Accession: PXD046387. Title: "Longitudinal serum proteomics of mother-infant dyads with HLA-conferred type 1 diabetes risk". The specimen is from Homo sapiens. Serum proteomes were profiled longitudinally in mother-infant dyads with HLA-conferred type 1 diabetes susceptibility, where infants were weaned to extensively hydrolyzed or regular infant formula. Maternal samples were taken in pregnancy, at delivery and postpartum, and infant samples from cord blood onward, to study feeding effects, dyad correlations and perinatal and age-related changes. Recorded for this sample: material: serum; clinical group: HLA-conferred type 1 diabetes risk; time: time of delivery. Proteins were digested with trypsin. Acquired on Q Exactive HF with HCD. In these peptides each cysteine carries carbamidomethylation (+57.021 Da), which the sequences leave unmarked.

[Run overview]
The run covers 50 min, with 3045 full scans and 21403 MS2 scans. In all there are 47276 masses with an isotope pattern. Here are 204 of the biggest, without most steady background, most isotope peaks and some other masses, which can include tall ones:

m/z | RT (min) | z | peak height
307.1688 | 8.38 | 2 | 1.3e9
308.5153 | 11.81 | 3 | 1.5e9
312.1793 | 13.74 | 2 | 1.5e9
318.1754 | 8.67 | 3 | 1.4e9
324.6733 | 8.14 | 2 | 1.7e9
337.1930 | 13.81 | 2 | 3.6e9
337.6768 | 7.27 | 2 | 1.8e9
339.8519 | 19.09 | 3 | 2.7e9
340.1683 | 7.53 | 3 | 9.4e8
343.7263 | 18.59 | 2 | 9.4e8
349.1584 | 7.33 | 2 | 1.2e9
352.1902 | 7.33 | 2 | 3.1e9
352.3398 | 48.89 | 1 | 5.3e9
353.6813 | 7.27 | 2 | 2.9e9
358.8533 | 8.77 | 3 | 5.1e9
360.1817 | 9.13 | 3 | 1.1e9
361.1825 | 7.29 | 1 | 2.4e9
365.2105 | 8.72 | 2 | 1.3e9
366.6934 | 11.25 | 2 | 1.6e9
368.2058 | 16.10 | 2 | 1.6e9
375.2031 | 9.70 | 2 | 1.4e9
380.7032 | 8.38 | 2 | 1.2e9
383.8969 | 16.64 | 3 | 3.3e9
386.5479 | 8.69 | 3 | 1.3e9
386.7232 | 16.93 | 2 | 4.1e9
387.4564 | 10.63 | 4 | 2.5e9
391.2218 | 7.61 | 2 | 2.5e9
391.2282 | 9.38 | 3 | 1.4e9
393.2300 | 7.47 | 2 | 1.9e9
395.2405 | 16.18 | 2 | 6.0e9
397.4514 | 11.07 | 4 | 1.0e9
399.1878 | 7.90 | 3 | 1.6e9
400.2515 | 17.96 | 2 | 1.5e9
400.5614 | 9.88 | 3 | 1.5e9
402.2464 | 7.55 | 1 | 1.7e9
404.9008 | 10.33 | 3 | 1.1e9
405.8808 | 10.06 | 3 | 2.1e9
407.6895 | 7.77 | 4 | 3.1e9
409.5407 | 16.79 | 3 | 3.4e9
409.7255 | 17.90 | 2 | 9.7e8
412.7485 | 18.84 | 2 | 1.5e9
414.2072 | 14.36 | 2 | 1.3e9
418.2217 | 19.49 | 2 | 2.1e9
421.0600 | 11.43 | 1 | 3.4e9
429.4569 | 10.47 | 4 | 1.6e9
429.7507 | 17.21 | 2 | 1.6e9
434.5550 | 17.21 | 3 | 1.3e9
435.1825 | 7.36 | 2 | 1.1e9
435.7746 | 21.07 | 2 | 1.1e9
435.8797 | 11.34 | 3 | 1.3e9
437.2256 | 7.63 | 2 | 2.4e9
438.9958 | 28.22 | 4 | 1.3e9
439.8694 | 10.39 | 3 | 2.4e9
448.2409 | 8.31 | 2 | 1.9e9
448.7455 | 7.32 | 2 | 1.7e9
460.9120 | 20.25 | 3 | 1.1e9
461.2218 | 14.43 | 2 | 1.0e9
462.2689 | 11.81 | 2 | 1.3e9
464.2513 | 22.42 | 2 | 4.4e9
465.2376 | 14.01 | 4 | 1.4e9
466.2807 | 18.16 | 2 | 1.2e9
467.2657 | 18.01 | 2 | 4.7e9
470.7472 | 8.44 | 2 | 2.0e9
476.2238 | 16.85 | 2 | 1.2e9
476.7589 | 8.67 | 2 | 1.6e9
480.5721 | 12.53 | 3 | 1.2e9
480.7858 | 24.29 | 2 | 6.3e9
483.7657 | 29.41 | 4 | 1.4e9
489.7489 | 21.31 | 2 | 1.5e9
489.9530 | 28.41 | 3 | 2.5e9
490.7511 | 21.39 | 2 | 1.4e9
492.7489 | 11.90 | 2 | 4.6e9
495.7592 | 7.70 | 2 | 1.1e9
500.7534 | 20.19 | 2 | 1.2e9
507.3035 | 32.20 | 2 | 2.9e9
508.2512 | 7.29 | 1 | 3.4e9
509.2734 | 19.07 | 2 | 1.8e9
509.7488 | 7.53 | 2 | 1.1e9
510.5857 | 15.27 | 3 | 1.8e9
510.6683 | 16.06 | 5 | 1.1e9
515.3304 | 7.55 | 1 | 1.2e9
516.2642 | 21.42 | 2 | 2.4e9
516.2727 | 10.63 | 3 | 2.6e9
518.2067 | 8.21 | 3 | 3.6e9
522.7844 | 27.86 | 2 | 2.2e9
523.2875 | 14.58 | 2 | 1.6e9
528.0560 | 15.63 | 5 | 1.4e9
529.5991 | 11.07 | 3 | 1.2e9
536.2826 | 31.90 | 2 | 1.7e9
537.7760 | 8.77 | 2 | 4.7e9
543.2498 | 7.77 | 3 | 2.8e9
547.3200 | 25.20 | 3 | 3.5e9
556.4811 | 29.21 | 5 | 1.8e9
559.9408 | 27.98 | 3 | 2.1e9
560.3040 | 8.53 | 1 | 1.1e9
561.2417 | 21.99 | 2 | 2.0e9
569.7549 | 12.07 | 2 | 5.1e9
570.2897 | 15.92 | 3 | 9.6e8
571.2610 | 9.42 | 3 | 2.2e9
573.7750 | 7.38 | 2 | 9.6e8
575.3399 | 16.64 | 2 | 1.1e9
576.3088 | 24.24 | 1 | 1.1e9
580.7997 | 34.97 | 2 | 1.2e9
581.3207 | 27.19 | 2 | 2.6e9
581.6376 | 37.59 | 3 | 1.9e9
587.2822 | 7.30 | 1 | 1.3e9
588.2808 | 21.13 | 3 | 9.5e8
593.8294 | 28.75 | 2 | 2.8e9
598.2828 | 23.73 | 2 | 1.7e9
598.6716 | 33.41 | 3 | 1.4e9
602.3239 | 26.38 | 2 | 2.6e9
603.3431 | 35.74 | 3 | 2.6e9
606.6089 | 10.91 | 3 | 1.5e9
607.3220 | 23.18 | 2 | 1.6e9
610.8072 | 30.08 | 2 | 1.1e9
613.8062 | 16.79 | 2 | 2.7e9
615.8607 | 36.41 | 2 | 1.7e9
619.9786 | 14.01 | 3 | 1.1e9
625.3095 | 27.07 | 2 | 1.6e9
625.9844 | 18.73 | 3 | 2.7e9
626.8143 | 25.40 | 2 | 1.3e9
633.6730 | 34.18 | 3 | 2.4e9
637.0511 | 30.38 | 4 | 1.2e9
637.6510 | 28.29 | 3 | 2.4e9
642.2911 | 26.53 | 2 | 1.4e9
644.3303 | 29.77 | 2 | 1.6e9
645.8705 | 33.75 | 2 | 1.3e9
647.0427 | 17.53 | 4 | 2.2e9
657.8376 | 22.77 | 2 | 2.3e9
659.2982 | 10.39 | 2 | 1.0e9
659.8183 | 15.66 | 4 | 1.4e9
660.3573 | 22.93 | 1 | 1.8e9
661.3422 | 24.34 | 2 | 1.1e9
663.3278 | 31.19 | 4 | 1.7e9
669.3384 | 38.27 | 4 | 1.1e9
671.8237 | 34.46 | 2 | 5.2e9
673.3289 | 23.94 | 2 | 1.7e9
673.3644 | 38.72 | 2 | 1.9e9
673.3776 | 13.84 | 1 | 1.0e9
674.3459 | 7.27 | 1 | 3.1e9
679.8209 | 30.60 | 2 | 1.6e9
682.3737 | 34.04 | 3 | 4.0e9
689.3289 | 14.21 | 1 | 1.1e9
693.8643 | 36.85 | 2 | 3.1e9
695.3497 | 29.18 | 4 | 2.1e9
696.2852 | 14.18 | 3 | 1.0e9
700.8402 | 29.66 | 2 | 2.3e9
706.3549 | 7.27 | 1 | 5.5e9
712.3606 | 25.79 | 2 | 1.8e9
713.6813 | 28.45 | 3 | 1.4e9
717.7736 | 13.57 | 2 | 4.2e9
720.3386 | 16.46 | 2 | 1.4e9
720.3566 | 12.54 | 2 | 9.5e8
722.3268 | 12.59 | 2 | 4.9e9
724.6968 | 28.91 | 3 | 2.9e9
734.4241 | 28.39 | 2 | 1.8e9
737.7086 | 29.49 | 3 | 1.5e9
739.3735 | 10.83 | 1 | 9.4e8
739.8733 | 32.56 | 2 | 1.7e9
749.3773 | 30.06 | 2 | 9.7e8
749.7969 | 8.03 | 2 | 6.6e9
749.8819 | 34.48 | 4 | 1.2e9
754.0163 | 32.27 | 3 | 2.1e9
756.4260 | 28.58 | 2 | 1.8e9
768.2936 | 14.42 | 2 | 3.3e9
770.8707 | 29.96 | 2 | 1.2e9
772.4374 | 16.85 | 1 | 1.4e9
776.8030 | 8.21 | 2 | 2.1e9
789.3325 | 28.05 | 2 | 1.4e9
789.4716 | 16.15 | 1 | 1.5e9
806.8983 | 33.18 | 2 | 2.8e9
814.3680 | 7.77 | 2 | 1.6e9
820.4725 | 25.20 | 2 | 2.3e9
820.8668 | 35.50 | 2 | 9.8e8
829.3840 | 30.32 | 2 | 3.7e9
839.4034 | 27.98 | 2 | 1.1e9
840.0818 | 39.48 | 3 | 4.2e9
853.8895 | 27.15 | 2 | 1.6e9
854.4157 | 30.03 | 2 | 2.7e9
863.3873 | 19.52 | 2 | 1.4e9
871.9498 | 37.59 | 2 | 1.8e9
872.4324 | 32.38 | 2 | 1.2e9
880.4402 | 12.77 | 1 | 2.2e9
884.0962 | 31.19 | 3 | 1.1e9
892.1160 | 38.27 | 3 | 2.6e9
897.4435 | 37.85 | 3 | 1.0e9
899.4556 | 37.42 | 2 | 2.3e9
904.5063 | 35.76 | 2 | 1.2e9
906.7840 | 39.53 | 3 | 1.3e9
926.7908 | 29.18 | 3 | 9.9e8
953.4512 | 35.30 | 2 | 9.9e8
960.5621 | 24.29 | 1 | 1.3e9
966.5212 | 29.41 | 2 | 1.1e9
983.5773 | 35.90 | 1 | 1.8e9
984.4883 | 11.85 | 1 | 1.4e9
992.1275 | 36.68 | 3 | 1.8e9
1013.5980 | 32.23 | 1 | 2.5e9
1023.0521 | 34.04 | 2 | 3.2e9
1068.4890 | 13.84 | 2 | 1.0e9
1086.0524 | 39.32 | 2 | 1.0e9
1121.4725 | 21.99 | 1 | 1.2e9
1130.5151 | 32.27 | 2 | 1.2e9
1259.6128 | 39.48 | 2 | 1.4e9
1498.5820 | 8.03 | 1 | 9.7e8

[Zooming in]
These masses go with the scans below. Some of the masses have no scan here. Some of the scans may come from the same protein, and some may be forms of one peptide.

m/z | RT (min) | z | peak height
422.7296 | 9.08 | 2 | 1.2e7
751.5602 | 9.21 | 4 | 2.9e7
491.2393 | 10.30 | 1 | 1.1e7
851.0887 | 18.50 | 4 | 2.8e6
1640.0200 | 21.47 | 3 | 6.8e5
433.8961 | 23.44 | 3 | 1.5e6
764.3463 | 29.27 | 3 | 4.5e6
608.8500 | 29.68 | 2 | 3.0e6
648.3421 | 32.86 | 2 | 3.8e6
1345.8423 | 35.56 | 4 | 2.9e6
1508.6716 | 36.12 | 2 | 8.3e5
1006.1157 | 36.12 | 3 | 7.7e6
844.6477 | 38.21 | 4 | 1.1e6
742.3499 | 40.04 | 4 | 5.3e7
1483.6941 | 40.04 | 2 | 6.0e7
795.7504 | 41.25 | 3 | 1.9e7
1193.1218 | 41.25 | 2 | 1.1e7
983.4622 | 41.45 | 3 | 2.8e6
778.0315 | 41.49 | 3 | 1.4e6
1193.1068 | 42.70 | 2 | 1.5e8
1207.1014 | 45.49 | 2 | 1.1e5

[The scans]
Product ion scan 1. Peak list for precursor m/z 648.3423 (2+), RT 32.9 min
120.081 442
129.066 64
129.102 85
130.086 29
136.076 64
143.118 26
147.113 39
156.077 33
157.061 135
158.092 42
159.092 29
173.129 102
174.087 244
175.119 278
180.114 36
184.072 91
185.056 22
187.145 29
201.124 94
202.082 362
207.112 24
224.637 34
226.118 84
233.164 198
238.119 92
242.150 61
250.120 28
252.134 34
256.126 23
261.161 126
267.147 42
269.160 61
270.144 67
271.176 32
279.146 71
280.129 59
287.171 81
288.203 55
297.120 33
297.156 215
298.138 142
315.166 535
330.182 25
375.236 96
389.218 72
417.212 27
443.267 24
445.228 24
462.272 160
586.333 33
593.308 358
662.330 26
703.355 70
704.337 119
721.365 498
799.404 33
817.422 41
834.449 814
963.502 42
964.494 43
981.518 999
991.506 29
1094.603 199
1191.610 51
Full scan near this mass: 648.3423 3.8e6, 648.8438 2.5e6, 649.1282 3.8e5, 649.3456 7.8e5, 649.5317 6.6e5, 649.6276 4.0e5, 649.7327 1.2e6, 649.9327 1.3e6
Ions assigned: -
Best hit: not identified

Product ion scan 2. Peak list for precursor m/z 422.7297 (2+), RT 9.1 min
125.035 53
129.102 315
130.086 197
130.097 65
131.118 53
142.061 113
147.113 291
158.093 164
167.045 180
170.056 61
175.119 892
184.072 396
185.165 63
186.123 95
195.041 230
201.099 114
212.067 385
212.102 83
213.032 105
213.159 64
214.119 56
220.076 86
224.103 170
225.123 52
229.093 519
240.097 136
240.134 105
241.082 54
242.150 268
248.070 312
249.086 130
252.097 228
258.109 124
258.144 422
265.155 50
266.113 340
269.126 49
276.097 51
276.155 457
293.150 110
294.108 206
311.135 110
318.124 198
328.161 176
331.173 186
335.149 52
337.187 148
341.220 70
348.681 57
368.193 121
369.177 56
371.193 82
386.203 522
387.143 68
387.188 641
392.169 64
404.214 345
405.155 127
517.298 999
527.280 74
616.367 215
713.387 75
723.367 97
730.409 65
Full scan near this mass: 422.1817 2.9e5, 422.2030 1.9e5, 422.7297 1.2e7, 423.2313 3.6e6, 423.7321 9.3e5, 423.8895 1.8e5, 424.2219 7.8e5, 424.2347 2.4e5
Ions assigned: y_1 +K 147.113 | y_2 +E 276.155 | y_3 +Q 404.214 | y_4 +L 517.298 | y_5 +V 616.367 | y_6 +N 730.409 | b_2 +NN 229.093 | b_3 +V 328.161 | y_1-18 129.102 | y_1-17 130.086 | y_2-18 258.144 | y_3-18 386.203 | y_3-17 387.188 | y_6-17 713.387 | b_2-17 212.067 | b_3-17 311.135 | a_2 201.099 | internal-VL-28 185.165 | internal-NV-28 186.123 | internal-VL 213.159 | internal-NV 214.119 | internal-QE-18 240.097 | internal-LQ 242.150 | internal-QE 258.109 | internal-VLQ 341.220 | internal-LQE 371.193
Best hit: NNVLQEK
Match confidence: almost certain, 99%
Protein: Afamin (AFM, P43652)

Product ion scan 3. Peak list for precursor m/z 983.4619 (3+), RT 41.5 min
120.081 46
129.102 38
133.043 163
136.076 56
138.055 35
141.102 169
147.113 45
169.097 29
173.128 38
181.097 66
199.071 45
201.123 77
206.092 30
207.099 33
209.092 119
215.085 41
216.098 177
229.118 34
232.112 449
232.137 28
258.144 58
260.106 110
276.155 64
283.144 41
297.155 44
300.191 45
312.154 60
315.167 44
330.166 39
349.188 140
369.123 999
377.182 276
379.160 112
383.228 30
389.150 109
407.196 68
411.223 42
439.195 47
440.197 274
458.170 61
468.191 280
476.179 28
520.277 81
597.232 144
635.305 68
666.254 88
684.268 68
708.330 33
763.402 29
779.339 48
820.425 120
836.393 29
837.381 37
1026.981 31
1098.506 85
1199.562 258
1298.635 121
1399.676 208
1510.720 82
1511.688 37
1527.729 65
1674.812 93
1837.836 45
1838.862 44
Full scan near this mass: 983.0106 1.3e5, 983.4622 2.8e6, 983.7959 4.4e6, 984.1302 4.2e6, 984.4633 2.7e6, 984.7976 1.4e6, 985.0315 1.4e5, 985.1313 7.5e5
Ions assigned: y_1 +K 147.113 | y_2 +E 276.155 | y_3 +M 407.196 | y_4 +L 520.277 | y_5 +D 635.305 | y_6 +K 763.402 | y_7 +G 820.425 | y_9 +DY 1098.506 | y_10 +T 1199.562 | y_11 +V 1298.635 | y_12 +T 1399.676 | y_13 +Q 1527.729 | y_14 +F 1674.812 | y_17^2 +SQY 1026.981 | b_2 +[-18.0106]-EP 209.092 | b_3 +C 369.123 | b_4 +V 468.191 | b_5 +E 597.232 | b_6 +S 684.268 | y_1-18 129.102 | y_2-18 258.144 | y_13-17 1510.720 | b_6-18 666.254 | b_7-18 779.339 | a_2 181.097 | a_4 440.197 | internal-SL-28 173.128 | internal-SL 201.123 | internal-SQ 216.098 | internal-VE 229.118 | internal-CV-28 232.112 | internal-CV 260.106 | internal-VSQ-18 297.155 | internal-SLV 300.191 | internal-ESL-18 312.154 | internal-VSQ 315.167 | internal-ESL 330.166 | internal-YGK 349.188 | internal-FQT 377.182 | internal-SQY 379.160 | internal-CVE 389.150 | internal-QYF 439.195 | internal-CVES 476.179 | imm. F 120.081 | imm. C(cam) 133.043 | imm. Y 136.076
Best hit: [-18.0106]-EPCVESLVSQYFQTVTDYGKDLMEK
Match confidence: more likely than not, 75%
Protein: Apolipoprotein A-II (APOA2, P02652), if the peptide is right

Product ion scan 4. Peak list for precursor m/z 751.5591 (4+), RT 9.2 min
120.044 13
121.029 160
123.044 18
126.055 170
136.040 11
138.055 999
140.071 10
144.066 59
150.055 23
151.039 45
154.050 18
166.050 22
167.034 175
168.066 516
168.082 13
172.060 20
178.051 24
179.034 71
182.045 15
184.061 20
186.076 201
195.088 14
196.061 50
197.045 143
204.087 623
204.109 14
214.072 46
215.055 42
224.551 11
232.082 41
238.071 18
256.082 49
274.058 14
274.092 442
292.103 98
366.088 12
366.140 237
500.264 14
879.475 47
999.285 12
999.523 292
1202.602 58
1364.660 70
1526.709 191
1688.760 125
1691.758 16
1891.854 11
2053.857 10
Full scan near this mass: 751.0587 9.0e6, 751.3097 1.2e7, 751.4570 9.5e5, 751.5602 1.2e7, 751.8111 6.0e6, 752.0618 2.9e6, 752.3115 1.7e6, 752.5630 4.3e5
Ions assigned: -
Best hit: no reliable match

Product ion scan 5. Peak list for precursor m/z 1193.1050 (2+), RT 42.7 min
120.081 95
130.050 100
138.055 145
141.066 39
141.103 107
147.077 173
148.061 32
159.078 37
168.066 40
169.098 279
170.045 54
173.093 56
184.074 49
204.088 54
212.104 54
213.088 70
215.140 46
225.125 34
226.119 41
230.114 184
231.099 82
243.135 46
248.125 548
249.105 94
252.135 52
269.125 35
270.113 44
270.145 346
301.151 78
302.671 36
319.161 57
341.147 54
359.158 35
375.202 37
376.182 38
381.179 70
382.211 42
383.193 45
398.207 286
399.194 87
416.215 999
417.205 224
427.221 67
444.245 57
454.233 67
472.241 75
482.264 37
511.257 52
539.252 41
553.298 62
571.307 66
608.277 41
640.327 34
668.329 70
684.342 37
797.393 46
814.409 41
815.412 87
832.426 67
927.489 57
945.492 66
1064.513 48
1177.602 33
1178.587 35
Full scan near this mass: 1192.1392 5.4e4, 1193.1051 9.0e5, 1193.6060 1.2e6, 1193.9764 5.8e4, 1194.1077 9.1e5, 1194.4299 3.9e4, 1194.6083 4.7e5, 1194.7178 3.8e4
Ions assigned: y_1 +Q 147.077 | y_2 +T 248.125 | y_3 +A 319.161 | y_4 +P 416.215 | b_3 +AGT 230.114 | b_4 +E 359.158 | b_5 +L 472.241 | b_6 +V 571.307 | b_8 +NF 832.426 | y_1-17 130.050 | y_2-17 231.099 | y_3-18 301.151 | y_4-18 398.207 | b_3-18 212.104 | b_4-18 341.147 | b_5-18 454.233 | b_6-18 553.298 | b_7-17 668.329 | b_8-18 814.409 | b_9-18 927.489 | b_11-18 1177.602 | b_11-17 1178.587 | a_5 444.245 | internal-GT-18 141.066 | internal-PA-28 141.103 | internal-GT 159.078 | internal-PA 169.098 | internal-AT 173.093 | internal-EL-28 215.140 | internal-EL-18 225.125 | internal-QP 226.119 | internal-EL 243.135 | internal-PAT-18 252.135 | internal-PAT 270.145 | internal-NFL 375.202 | internal-FLSY 511.257 | internal-YFVE 539.252 | imm. F 120.081
Best hit: AGTELVNFLSYFVELGTQPATQ
Match confidence: almost certain, 99%
Protein: Apolipoprotein A-II (APOA2, P02652)

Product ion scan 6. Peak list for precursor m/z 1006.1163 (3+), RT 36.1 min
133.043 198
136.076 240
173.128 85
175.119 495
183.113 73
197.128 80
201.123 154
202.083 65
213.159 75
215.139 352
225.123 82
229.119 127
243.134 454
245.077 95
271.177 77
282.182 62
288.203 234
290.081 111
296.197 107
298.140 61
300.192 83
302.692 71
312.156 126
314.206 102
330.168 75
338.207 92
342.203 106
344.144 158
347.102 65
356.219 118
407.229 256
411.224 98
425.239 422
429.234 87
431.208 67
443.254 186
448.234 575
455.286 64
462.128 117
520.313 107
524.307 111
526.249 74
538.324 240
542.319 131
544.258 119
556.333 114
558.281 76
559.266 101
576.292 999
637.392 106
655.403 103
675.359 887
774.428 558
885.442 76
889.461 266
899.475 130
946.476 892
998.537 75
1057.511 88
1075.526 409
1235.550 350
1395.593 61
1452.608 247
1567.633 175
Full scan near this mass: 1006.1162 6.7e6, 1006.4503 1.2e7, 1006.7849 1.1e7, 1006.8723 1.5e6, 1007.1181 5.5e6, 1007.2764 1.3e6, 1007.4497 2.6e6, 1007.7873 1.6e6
Ions assigned: y_1 +R 175.119 | y_2 +I 288.203 | y_3 +C 448.234 | y_4 +Q 576.292 | y_5 +V 675.359 | y_6 +V 774.428 | y_7 +D 889.461 | y_8 +G 946.476 | y_9 +E 1075.526 | y_10 +C 1235.550 | y_11 +C 1395.593 | y_12 +G 1452.608 | y_13 +D 1567.633 | b_2 +EL 243.134 | b_3 +I 356.219 | b_4 +S 443.254 | b_5 +L 556.333 | b_6 +V 655.403 | b_8 +ED 899.475 | b_9 +V 998.537 | y_2-17 271.177 | y_3-17 431.208 | y_4-18 558.281 | y_4-17 559.266 | y_9-18 1057.511 | b_2-18 225.123 | b_3-18 338.207 | b_4-18 425.239 | b_5-18 538.324 | b_6-18 637.392 | a_2 215.139 | internal-IS-28 173.128 | internal-IS-18 183.113 | internal-IS 201.123 | internal-SN 202.083 | internal-LV 213.159 | internal-VE 229.119 | internal-ED 245.077 | internal-SLV-18 282.182 | internal-CE 290.081 | internal-LIS-18 296.197 | internal-SLV 300.192 | internal-LIS 314.206 | internal-LVE 342.203 | internal-VED 344.144 | internal-CEG 347.102 | internal-SLVE 429.234 | internal-CEGD 462.128 | imm. C(cam) 133.043 | imm. Y 136.076
Best hit: ELISLVEDVSSNYDGCCEGDVVQCIR
Match confidence: almost certain, 99%
Protein: Afamin (AFM, P43652)

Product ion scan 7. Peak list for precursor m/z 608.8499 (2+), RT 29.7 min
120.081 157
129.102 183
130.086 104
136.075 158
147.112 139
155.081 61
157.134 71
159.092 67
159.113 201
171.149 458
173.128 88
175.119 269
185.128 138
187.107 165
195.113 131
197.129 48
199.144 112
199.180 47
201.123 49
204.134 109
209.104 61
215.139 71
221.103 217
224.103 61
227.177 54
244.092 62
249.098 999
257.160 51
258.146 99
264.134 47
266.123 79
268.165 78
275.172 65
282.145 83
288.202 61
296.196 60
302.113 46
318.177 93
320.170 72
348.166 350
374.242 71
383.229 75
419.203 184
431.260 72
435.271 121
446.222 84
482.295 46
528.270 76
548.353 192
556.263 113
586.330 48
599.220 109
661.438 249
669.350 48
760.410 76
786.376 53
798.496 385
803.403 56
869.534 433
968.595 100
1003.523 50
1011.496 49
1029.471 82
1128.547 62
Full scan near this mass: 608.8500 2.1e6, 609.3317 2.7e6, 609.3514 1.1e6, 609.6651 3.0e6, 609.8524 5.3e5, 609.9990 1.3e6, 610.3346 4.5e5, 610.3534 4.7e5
Ions assigned: y_1 +R 175.119 | y_2 +L 288.202 | y_3 +F 435.271 | y_4 +L 548.353 | y_5 +L 661.438 | y_6 +H 798.496 | y_7 +A 869.534 | y_8 +V 968.595 | b_2 +[-18.0106]-EH 249.098 | b_3 +V 348.166 | b_4 +A 419.203 | b_5 +H 556.263 | b_6 +L 669.350 | a_2 221.103 | a_3 320.170 | a_5 528.270 | internal-LL-28 199.180 | internal-AH 209.104 | internal-LL 227.177 | internal-LLF 374.242 | imm. F 120.081
Best hit: [-18.0106]-EHVAHLLFLR
Match confidence: more likely than not, 75%
Protein: Alpha-1-acid glycoprotein 2 (ORM2, P19652), if the peptide is right

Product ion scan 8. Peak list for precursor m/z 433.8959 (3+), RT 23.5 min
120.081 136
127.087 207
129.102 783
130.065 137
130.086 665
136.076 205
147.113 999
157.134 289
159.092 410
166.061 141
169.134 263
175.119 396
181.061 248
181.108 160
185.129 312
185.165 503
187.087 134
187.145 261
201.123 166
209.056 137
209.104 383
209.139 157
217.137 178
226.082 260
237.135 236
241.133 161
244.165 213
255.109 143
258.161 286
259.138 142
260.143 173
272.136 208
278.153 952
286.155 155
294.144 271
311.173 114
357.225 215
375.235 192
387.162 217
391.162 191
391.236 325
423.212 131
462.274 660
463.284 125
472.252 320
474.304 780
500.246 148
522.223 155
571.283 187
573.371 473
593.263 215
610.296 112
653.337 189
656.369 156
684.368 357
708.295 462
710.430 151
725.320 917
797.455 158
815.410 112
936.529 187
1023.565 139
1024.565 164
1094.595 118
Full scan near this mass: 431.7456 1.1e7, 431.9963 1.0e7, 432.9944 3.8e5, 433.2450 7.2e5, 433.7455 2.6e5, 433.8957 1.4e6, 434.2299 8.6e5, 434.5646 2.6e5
Ions assigned: y_1 +K 147.113 | y_2 +M 278.153 | y_3 +L 391.236 | y_4 +A 462.274 | b_2 +[-18.0106]-EN 226.082 | b_5 +LDR 610.296 | b_6 +D 725.320 | y_1-18 129.102 | y_1-17 130.086 | y_2-18 260.143 | y_8-18^2 472.252 | b_2-17 209.056 | b_5-17 593.263 | b_6-17 708.295 | a_3 311.173 | internal-DRD 387.162 | internal-LDRD 500.246
Best hit: [-18.0106]-ENLDRDIALMK
Match confidence: more likely than not, 70%
Protein: Prothrombin (F2, P00734), if the peptide is right

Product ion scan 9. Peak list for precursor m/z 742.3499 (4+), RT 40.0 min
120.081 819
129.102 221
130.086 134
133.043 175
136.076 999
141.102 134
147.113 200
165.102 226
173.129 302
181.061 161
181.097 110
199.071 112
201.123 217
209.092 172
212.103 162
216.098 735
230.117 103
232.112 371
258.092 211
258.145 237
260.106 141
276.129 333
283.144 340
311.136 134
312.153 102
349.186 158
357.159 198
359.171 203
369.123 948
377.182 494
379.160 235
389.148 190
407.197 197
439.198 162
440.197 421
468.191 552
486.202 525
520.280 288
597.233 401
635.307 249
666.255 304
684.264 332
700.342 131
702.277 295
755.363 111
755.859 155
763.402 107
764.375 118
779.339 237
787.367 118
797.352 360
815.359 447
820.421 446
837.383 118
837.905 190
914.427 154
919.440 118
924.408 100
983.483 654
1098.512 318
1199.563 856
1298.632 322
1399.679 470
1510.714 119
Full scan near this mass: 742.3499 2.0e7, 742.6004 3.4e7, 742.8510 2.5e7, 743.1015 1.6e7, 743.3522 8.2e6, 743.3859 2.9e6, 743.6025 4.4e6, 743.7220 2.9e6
Ions assigned: y_1 +K 147.113 | y_3 +ME 407.197 | y_4 +L 520.280 | y_5 +D 635.307 | y_6 +K 763.402 | y_7 +G 820.421 | y_8 +Y 983.483 | y_9 +D 1098.512 | y_10 +T 1199.563 | y_11 +V 1298.632 | y_12 +T 1399.679 | y_12^2 700.342 | y_13^2 +Q 764.375 | y_14^2 +F 837.905 | y_15^2 +Y 919.440 | b_4 486.202 | b_6 +ES 702.277 | b_7 +L 815.359 | b_8 +V 914.427 | y_1-18 129.102 | y_1-17 130.086 | y_2-18 258.145 | y_13-17 1510.714 | y_13-18^2 755.363 | y_13-17^2 755.859 | b_2-18 209.092 | b_3-18 369.123 | b_4-18 468.191 | b_5-18 597.233 | b_6-18 684.264 | b_7-18 797.352 | a_7 787.367 | internal-SL-28 173.129 | internal-SL 201.123 | internal-SQ 216.098 | internal-CV-28 232.112 | internal-PC 258.092 | internal-CV 260.106 | internal-YF-28 283.144 | internal-YF 311.136 | internal-YGK 349.186 | internal-PCV 357.159 | internal-FQT-18 359.171 | internal-FQT 377.182 | internal-SQY 379.160 | internal-CVE 389.148 | internal-QYF 439.198 | imm. F 120.081 | imm. C(cam) 133.043 | imm. Y 136.076
Best hit: EPCVESLVSQYFQTVTDYGKDLMEK
Match confidence: almost certain, 99%
Protein: Apolipoprotein A-II (APOA2, P02652)

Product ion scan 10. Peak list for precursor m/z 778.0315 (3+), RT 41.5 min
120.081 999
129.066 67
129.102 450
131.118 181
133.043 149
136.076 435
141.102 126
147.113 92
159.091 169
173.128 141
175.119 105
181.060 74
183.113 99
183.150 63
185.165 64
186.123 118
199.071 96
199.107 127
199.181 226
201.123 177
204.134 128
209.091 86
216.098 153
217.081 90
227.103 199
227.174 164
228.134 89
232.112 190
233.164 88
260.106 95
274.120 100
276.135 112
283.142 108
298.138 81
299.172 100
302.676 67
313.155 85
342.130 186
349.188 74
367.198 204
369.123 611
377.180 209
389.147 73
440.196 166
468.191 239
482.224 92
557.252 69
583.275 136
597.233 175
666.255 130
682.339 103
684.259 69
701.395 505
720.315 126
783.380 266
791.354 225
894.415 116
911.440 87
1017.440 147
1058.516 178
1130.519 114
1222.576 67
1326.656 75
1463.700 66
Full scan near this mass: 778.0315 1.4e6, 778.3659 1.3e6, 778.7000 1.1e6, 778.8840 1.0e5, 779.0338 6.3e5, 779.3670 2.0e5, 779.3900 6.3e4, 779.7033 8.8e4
Ions assigned: y_1 +K 147.113 | y_2 +G 204.134 | y_3 +Y 367.198 | y_4 +D 482.224 | y_5 +T 583.275 | y_6 +V 682.339 | y_7 +T 783.380 | y_8 +Q 911.440 | y_9 +F 1058.516 | b_2 +[-18.0106]-EP 209.091 | b_3 +C 369.123 | b_4 +V 468.191 | b_5 +E 597.233 | b_6 +S 684.259 | y_1-18 129.102 | y_2-18 186.123 | y_3-18 349.188 | y_8-17 894.415 | b_6-18 666.255 | a_4 440.196 | internal-FQT 377.180 | internal-CVE 389.147 | imm. F 120.081 | imm. C(cam) 133.043 | imm. Y 136.076
Best hit: [-18.0106]-EPCVESLVSQYFQTVTDYGK
Match confidence: more likely than not, 75%
Protein: Apolipoprotein A-II (APOA2, P02652), if the peptide is right

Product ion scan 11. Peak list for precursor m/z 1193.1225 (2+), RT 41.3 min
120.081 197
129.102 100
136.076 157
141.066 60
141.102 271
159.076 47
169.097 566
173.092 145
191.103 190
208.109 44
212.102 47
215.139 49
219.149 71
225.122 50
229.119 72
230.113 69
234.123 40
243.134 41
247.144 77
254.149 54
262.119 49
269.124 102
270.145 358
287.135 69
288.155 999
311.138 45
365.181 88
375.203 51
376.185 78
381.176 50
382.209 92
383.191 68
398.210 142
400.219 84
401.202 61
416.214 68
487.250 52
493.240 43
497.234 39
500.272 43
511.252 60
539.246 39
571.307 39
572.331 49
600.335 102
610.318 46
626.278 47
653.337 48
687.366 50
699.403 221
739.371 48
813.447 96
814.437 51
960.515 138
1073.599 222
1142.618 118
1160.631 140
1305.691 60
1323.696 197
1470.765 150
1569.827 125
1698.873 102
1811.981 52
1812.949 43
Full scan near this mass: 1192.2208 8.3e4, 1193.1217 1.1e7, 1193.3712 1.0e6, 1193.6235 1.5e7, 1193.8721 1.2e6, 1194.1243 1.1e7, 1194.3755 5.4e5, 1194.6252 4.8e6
Ions assigned: y_2 +AT 191.103 | y_3 +P 288.155 | y_4 +Q 416.214 | y_7 +LGT 687.366 | b_5 487.250 | b_6 +L 600.335 | b_7 +V 699.403 | b_8 +N 813.447 | b_9 +F 960.515 | b_10 +L 1073.599 | b_11 +S 1160.631 | b_12 +Y 1323.696 | b_13 +F 1470.765 | b_14 +V 1569.827 | b_15 +E 1698.873 | y_2-18 173.092 | y_3-18 270.145 | b_11-18 1142.618 | b_12-18 1305.691 | internal-GT-18 141.066 | internal-PA-28 141.102 | internal-GT 159.076 | internal-PA 169.097 | internal-TQ-18 212.102 | internal-EL-28 215.139 | internal-FV-28 219.149 | internal-EL-18 225.122 | internal-VE 229.119 | internal-TQ 230.113 | internal-NF-28 234.123 | internal-EL 243.134 | internal-FV 247.144 | internal-NF 262.119 | internal-GTQ-18 269.124 | internal-GTQ 287.135 | internal-YF 311.138 | internal-NFL 375.203 | internal-FVE 376.185 | internal-LGTQ 400.219 | internal-GTEL 401.202 | internal-FLSY 511.252 | internal-YFVE 539.246 | imm. F 120.081 | imm. Y 136.076
Best hit: KAGTELVNFLSYFVELGTQPAT
Match confidence: almost certain, 99%
Protein: Apolipoprotein A-II (APOA2, P02652)

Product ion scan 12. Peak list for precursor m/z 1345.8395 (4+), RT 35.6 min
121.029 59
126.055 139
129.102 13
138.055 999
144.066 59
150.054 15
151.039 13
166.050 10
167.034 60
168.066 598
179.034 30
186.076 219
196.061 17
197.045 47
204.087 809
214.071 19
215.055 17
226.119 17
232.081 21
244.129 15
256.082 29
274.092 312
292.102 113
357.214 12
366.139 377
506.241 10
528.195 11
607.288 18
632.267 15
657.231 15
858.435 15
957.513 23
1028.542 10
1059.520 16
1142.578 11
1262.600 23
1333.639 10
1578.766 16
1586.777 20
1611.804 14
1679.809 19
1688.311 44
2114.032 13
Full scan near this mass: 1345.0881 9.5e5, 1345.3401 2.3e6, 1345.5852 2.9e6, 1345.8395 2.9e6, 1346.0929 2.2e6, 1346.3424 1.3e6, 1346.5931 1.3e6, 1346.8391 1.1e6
Ions assigned: y_4 506.241 | y_5 +T 607.288 | y_9 1059.520 | b_2 +DK 244.129 | b_3 +I 357.214 | b_5 +CD 632.267 | b_7 +LL 858.435 | b_8 +V 957.513 | b_9 +A 1028.542 | b_10 +N 1142.578 | b_14 1611.804 | b_18 2114.032 | y_1-18 129.102 | b_2-18 226.119 | oxonium HexNAc fragment 138.055 | oxonium HexNAc fragment 144.066 | oxonium HexNAc-2H2O 168.066 | oxonium HexNAc-H2O 186.076 | oxonium HexNAc 204.087 | oxonium NeuAc-H2O 274.092 | oxonium NeuAc 292.102 | oxonium HexHexNAc 366.139 | oxonium Hex2HexNAc 528.195 | oxonium HexHexNAcNeuAc 657.231 | Y0^2 1586.777 | Y1^2 1688.311
Best hit: DKICDLLVANNHFAHFFAPQNLTNMNK with an N-glycan of about 2206 Da, composition not settled, taking the precursor as the M+2 isotope peak
Match confidence: highly likely, 90%
Protein: Inter-alpha-trypsin inhibitor heavy chain H1 (ITIH1, P19827)

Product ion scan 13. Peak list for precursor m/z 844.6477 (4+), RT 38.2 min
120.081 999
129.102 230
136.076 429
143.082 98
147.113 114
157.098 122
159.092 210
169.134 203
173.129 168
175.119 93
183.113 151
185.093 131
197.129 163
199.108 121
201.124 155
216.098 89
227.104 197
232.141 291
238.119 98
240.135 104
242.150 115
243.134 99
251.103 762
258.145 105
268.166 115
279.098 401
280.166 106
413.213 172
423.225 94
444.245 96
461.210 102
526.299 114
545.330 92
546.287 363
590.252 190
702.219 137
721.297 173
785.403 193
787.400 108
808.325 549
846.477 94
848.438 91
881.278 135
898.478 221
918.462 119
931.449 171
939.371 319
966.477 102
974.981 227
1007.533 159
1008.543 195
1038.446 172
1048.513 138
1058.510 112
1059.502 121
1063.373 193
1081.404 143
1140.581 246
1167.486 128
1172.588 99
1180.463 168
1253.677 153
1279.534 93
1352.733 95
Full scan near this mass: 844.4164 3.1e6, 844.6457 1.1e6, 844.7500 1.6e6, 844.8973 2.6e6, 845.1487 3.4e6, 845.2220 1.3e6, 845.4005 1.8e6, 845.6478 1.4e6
Ions assigned: y_1 +R 175.119 | y_2 +G 232.141 | y_4 +NN[+0.9840] 461.210 | y_5 +E 590.252 | y_6 +M 721.297 | y_7 +S 808.325 | y_8 +M 939.371 | y_9 +V 1038.446 | y_10 +E 1167.486 | b_7 848.438 | b_17^2 974.981 | b_18^2 +F 1048.513 | b_17-17^2 966.477 | imm. F 120.081 | imm. Y 136.076
Best hit: GRFPLYNLGFGHNVDFNFLEVMSMENN[+0.9840]GR
Match confidence: highly likely, 85%
Protein: Inter-alpha-trypsin inhibitor heavy chain H1 (ITIH1, P19827)

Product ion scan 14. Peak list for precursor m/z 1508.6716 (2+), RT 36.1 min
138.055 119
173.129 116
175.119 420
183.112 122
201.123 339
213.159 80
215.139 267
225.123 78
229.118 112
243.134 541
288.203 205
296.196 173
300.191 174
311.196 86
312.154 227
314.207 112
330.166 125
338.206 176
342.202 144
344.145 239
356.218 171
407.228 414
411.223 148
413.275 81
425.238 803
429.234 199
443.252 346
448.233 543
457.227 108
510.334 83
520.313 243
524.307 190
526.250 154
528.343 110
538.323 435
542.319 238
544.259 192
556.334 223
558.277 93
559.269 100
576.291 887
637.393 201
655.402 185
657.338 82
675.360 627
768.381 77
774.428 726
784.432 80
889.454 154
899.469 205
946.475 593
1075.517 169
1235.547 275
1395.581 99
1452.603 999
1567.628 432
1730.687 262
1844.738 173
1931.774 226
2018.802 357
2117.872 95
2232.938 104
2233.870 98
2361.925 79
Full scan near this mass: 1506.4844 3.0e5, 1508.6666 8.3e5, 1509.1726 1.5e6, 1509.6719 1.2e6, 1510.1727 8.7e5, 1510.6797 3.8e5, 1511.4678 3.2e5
The same neutral mass as scan 6, at another charge and at about the same time. Recurring here: that scan's y_6, y_7, y_8, y_9, y_10, y_11, y_12 and y_13.
Ions assigned: y_1 +R 175.119 | y_2 +I 288.203 | y_3 +C 448.233 | y_4 +Q 576.291 | y_5 +V 675.360 | y_6 +V 774.428 | y_7 +D 889.454 | y_8 +G 946.475 | y_9 +E 1075.517 | y_10 +C 1235.547 | y_11 +C 1395.581 | y_12 +G 1452.603 | y_13 +D 1567.628 | y_14 +Y 1730.687 | y_15 +N 1844.738 | y_16 +S 1931.774 | y_17 +S 2018.802 | y_18 +V 2117.872 | y_20 +ED 2361.925 | b_2 +EL 243.134 | b_3 +I 356.218 | b_4 +S 443.252 | b_5 +L 556.334 | b_6 +V 655.402 | b_8 +ED 899.469 | y_4-17 559.269 | b_2-18 225.123 | b_3-18 338.206 | b_4-18 425.238 | b_5-18 538.323 | b_6-18 637.393 | a_2 215.139 | a_5 528.343 | internal-IS-28 173.129 | internal-IS-18 183.112 | internal-IS 201.123 | internal-LV 213.159 | internal-VE 229.118 | internal-LIS-18 296.196 | internal-SLV 300.191 | internal-LIS 314.207 | internal-LVE 342.202 | internal-VED 344.145 | internal-ISLV 413.275 | internal-SLVE 429.234 | internal-LVED 457.227
Best hit: ELISLVEDVSSNYDGCCEGDVVQCIR
Match confidence: almost certain, 99%
Protein: Afamin (AFM, P43652)

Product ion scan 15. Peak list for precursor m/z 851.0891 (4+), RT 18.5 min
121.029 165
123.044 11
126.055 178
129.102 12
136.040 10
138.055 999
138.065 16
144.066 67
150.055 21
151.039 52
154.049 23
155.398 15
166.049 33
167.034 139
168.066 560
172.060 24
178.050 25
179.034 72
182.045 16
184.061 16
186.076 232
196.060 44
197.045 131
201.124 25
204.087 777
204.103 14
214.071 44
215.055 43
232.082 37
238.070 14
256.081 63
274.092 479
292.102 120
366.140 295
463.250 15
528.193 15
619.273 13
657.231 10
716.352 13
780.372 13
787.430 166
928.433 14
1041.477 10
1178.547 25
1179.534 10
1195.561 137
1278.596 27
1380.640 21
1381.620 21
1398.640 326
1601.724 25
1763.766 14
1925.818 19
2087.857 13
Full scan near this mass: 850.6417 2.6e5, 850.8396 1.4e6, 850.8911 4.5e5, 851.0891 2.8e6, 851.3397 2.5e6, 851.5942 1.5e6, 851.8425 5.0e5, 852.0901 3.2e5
Ions assigned: y_4 463.250 | b_5 619.273 | y_1-18 129.102 | a_2 201.124 | oxonium HexNAc fragment 138.055 | oxonium HexNAc fragment 144.066 | oxonium HexNAc-2H2O 168.066 | oxonium HexNAc-H2O 186.076 | oxonium HexNAc 204.087 | oxonium NeuAc-H2O 274.092 | oxonium NeuAc 292.102 | oxonium HexHexNAc 366.140 | oxonium Hex2HexNAc 528.193 | oxonium HexHexNAcNeuAc 657.231 | Y0 1195.561 | Y1 1398.640 | Y2 1601.724 | Y3 1763.766 | Y4 1925.818 | Y5 2087.857
Best hit: DIENFN[+2204.7724]STQK selected as M+1
Match confidence: highly likely, 90%
Protein: Afamin (AFM, P43652)

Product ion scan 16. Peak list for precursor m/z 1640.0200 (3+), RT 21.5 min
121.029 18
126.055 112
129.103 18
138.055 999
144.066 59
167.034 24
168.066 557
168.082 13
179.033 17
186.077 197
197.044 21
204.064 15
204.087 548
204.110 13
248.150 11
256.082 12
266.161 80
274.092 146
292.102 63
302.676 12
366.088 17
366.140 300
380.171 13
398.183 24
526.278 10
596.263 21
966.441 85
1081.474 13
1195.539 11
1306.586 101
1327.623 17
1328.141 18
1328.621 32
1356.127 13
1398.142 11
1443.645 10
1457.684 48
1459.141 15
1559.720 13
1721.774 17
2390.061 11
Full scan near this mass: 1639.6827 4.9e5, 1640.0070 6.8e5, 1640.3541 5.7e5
Ions assigned: -
Best hit: none found

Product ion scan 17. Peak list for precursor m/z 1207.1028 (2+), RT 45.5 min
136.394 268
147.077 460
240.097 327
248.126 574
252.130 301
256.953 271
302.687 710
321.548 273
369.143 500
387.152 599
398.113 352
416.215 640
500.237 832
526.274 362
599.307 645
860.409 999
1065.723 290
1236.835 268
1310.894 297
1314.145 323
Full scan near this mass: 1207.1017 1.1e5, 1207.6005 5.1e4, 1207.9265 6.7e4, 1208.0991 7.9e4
Ions assigned: y_1 +Q 147.077 | y_2 +T 248.126 | y_4 +PA 416.215 | b_4 387.152 | b_5 +L 500.237 | b_6 +V 599.307 | b_8 +NF 860.409 | b_3-18 240.097 | b_4-18 369.143
Best hit: [+27.9949]-AGTELVNFLSYFVELGTQPATQ
Match confidence: about even, 40%
Protein: Apolipoprotein A-II (APOA2, P02652), if the peptide is right

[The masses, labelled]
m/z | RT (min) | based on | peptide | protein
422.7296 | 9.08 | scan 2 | NNVLQEK | AFM
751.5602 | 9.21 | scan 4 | no label | -
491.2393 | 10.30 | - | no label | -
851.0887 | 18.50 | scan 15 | DIENFN[+2204.7724]STQK selected as M+1 | AFM
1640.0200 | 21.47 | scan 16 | no label | -
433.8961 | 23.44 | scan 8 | [-18.0106]-ENLDRDIALMK (uncertain) | F2, if the peptide is right
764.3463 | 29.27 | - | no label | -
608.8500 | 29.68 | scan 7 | [-18.0106]-EHVAHLLFLR (uncertain) | ORM2, if the peptide is right
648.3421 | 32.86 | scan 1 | no label | -
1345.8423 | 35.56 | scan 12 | DKICDLLVANNHFAHFFAPQNLTNMNK, glycosylated (about 2206 Da of glycan, composition uncertain), taking the precursor as the M+2 isotope peak | ITIH1
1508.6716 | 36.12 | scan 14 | ELISLVEDVSSNYDGCCEGDVVQCIR | AFM
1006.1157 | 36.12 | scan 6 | ELISLVEDVSSNYDGCCEGDVVQCIR | AFM
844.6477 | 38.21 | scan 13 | GRFPLYNLGFGHNVDFNFLEVMSMENN[+0.9840]GR | ITIH1
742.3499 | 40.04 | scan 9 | EPCVESLVSQYFQTVTDYGKDLMEK | APOA2
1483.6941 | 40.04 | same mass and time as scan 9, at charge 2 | EPCVESLVSQYFQTVTDYGKDLMEK | APOA2
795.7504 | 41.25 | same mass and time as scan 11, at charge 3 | KAGTELVNFLSYFVELGTQPAT | APOA2
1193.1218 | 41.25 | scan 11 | KAGTELVNFLSYFVELGTQPAT | APOA2
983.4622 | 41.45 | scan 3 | [-18.0106]-EPCVESLVSQYFQTVTDYGKDLMEK (uncertain) | APOA2, if the peptide is right
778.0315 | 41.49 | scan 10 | [-18.0106]-EPCVESLVSQYFQTVTDYGK (uncertain) | APOA2, if the peptide is right
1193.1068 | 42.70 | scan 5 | AGTELVNFLSYFVELGTQPATQ | APOA2
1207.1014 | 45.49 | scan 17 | [+27.9949]-AGTELVNFLSYFVELGTQPATQ (only a guess) | APOA2, if the peptide is right

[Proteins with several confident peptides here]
- Scans 2, 6, 14 and 15: 3 peptides of Afamin (AFM, P43652). These scans cover residues 28-37, 91-97 and 254-279 of its 599 residues.
- Scans 5, 9 and 11: 3 peptides of Apolipoprotein A-II (APOA2, P02652). These scans cover residues 27-51 and 78-100 of its 100 residues. Scans 3, 10 and 17 may belong here too.
- Scans 12 and 13: 2 peptides of Inter-alpha-trypsin inhibitor heavy chain H1 (ITIH1, P19827). These scans cover residues 265-291 and 426-454 of its 911 residues.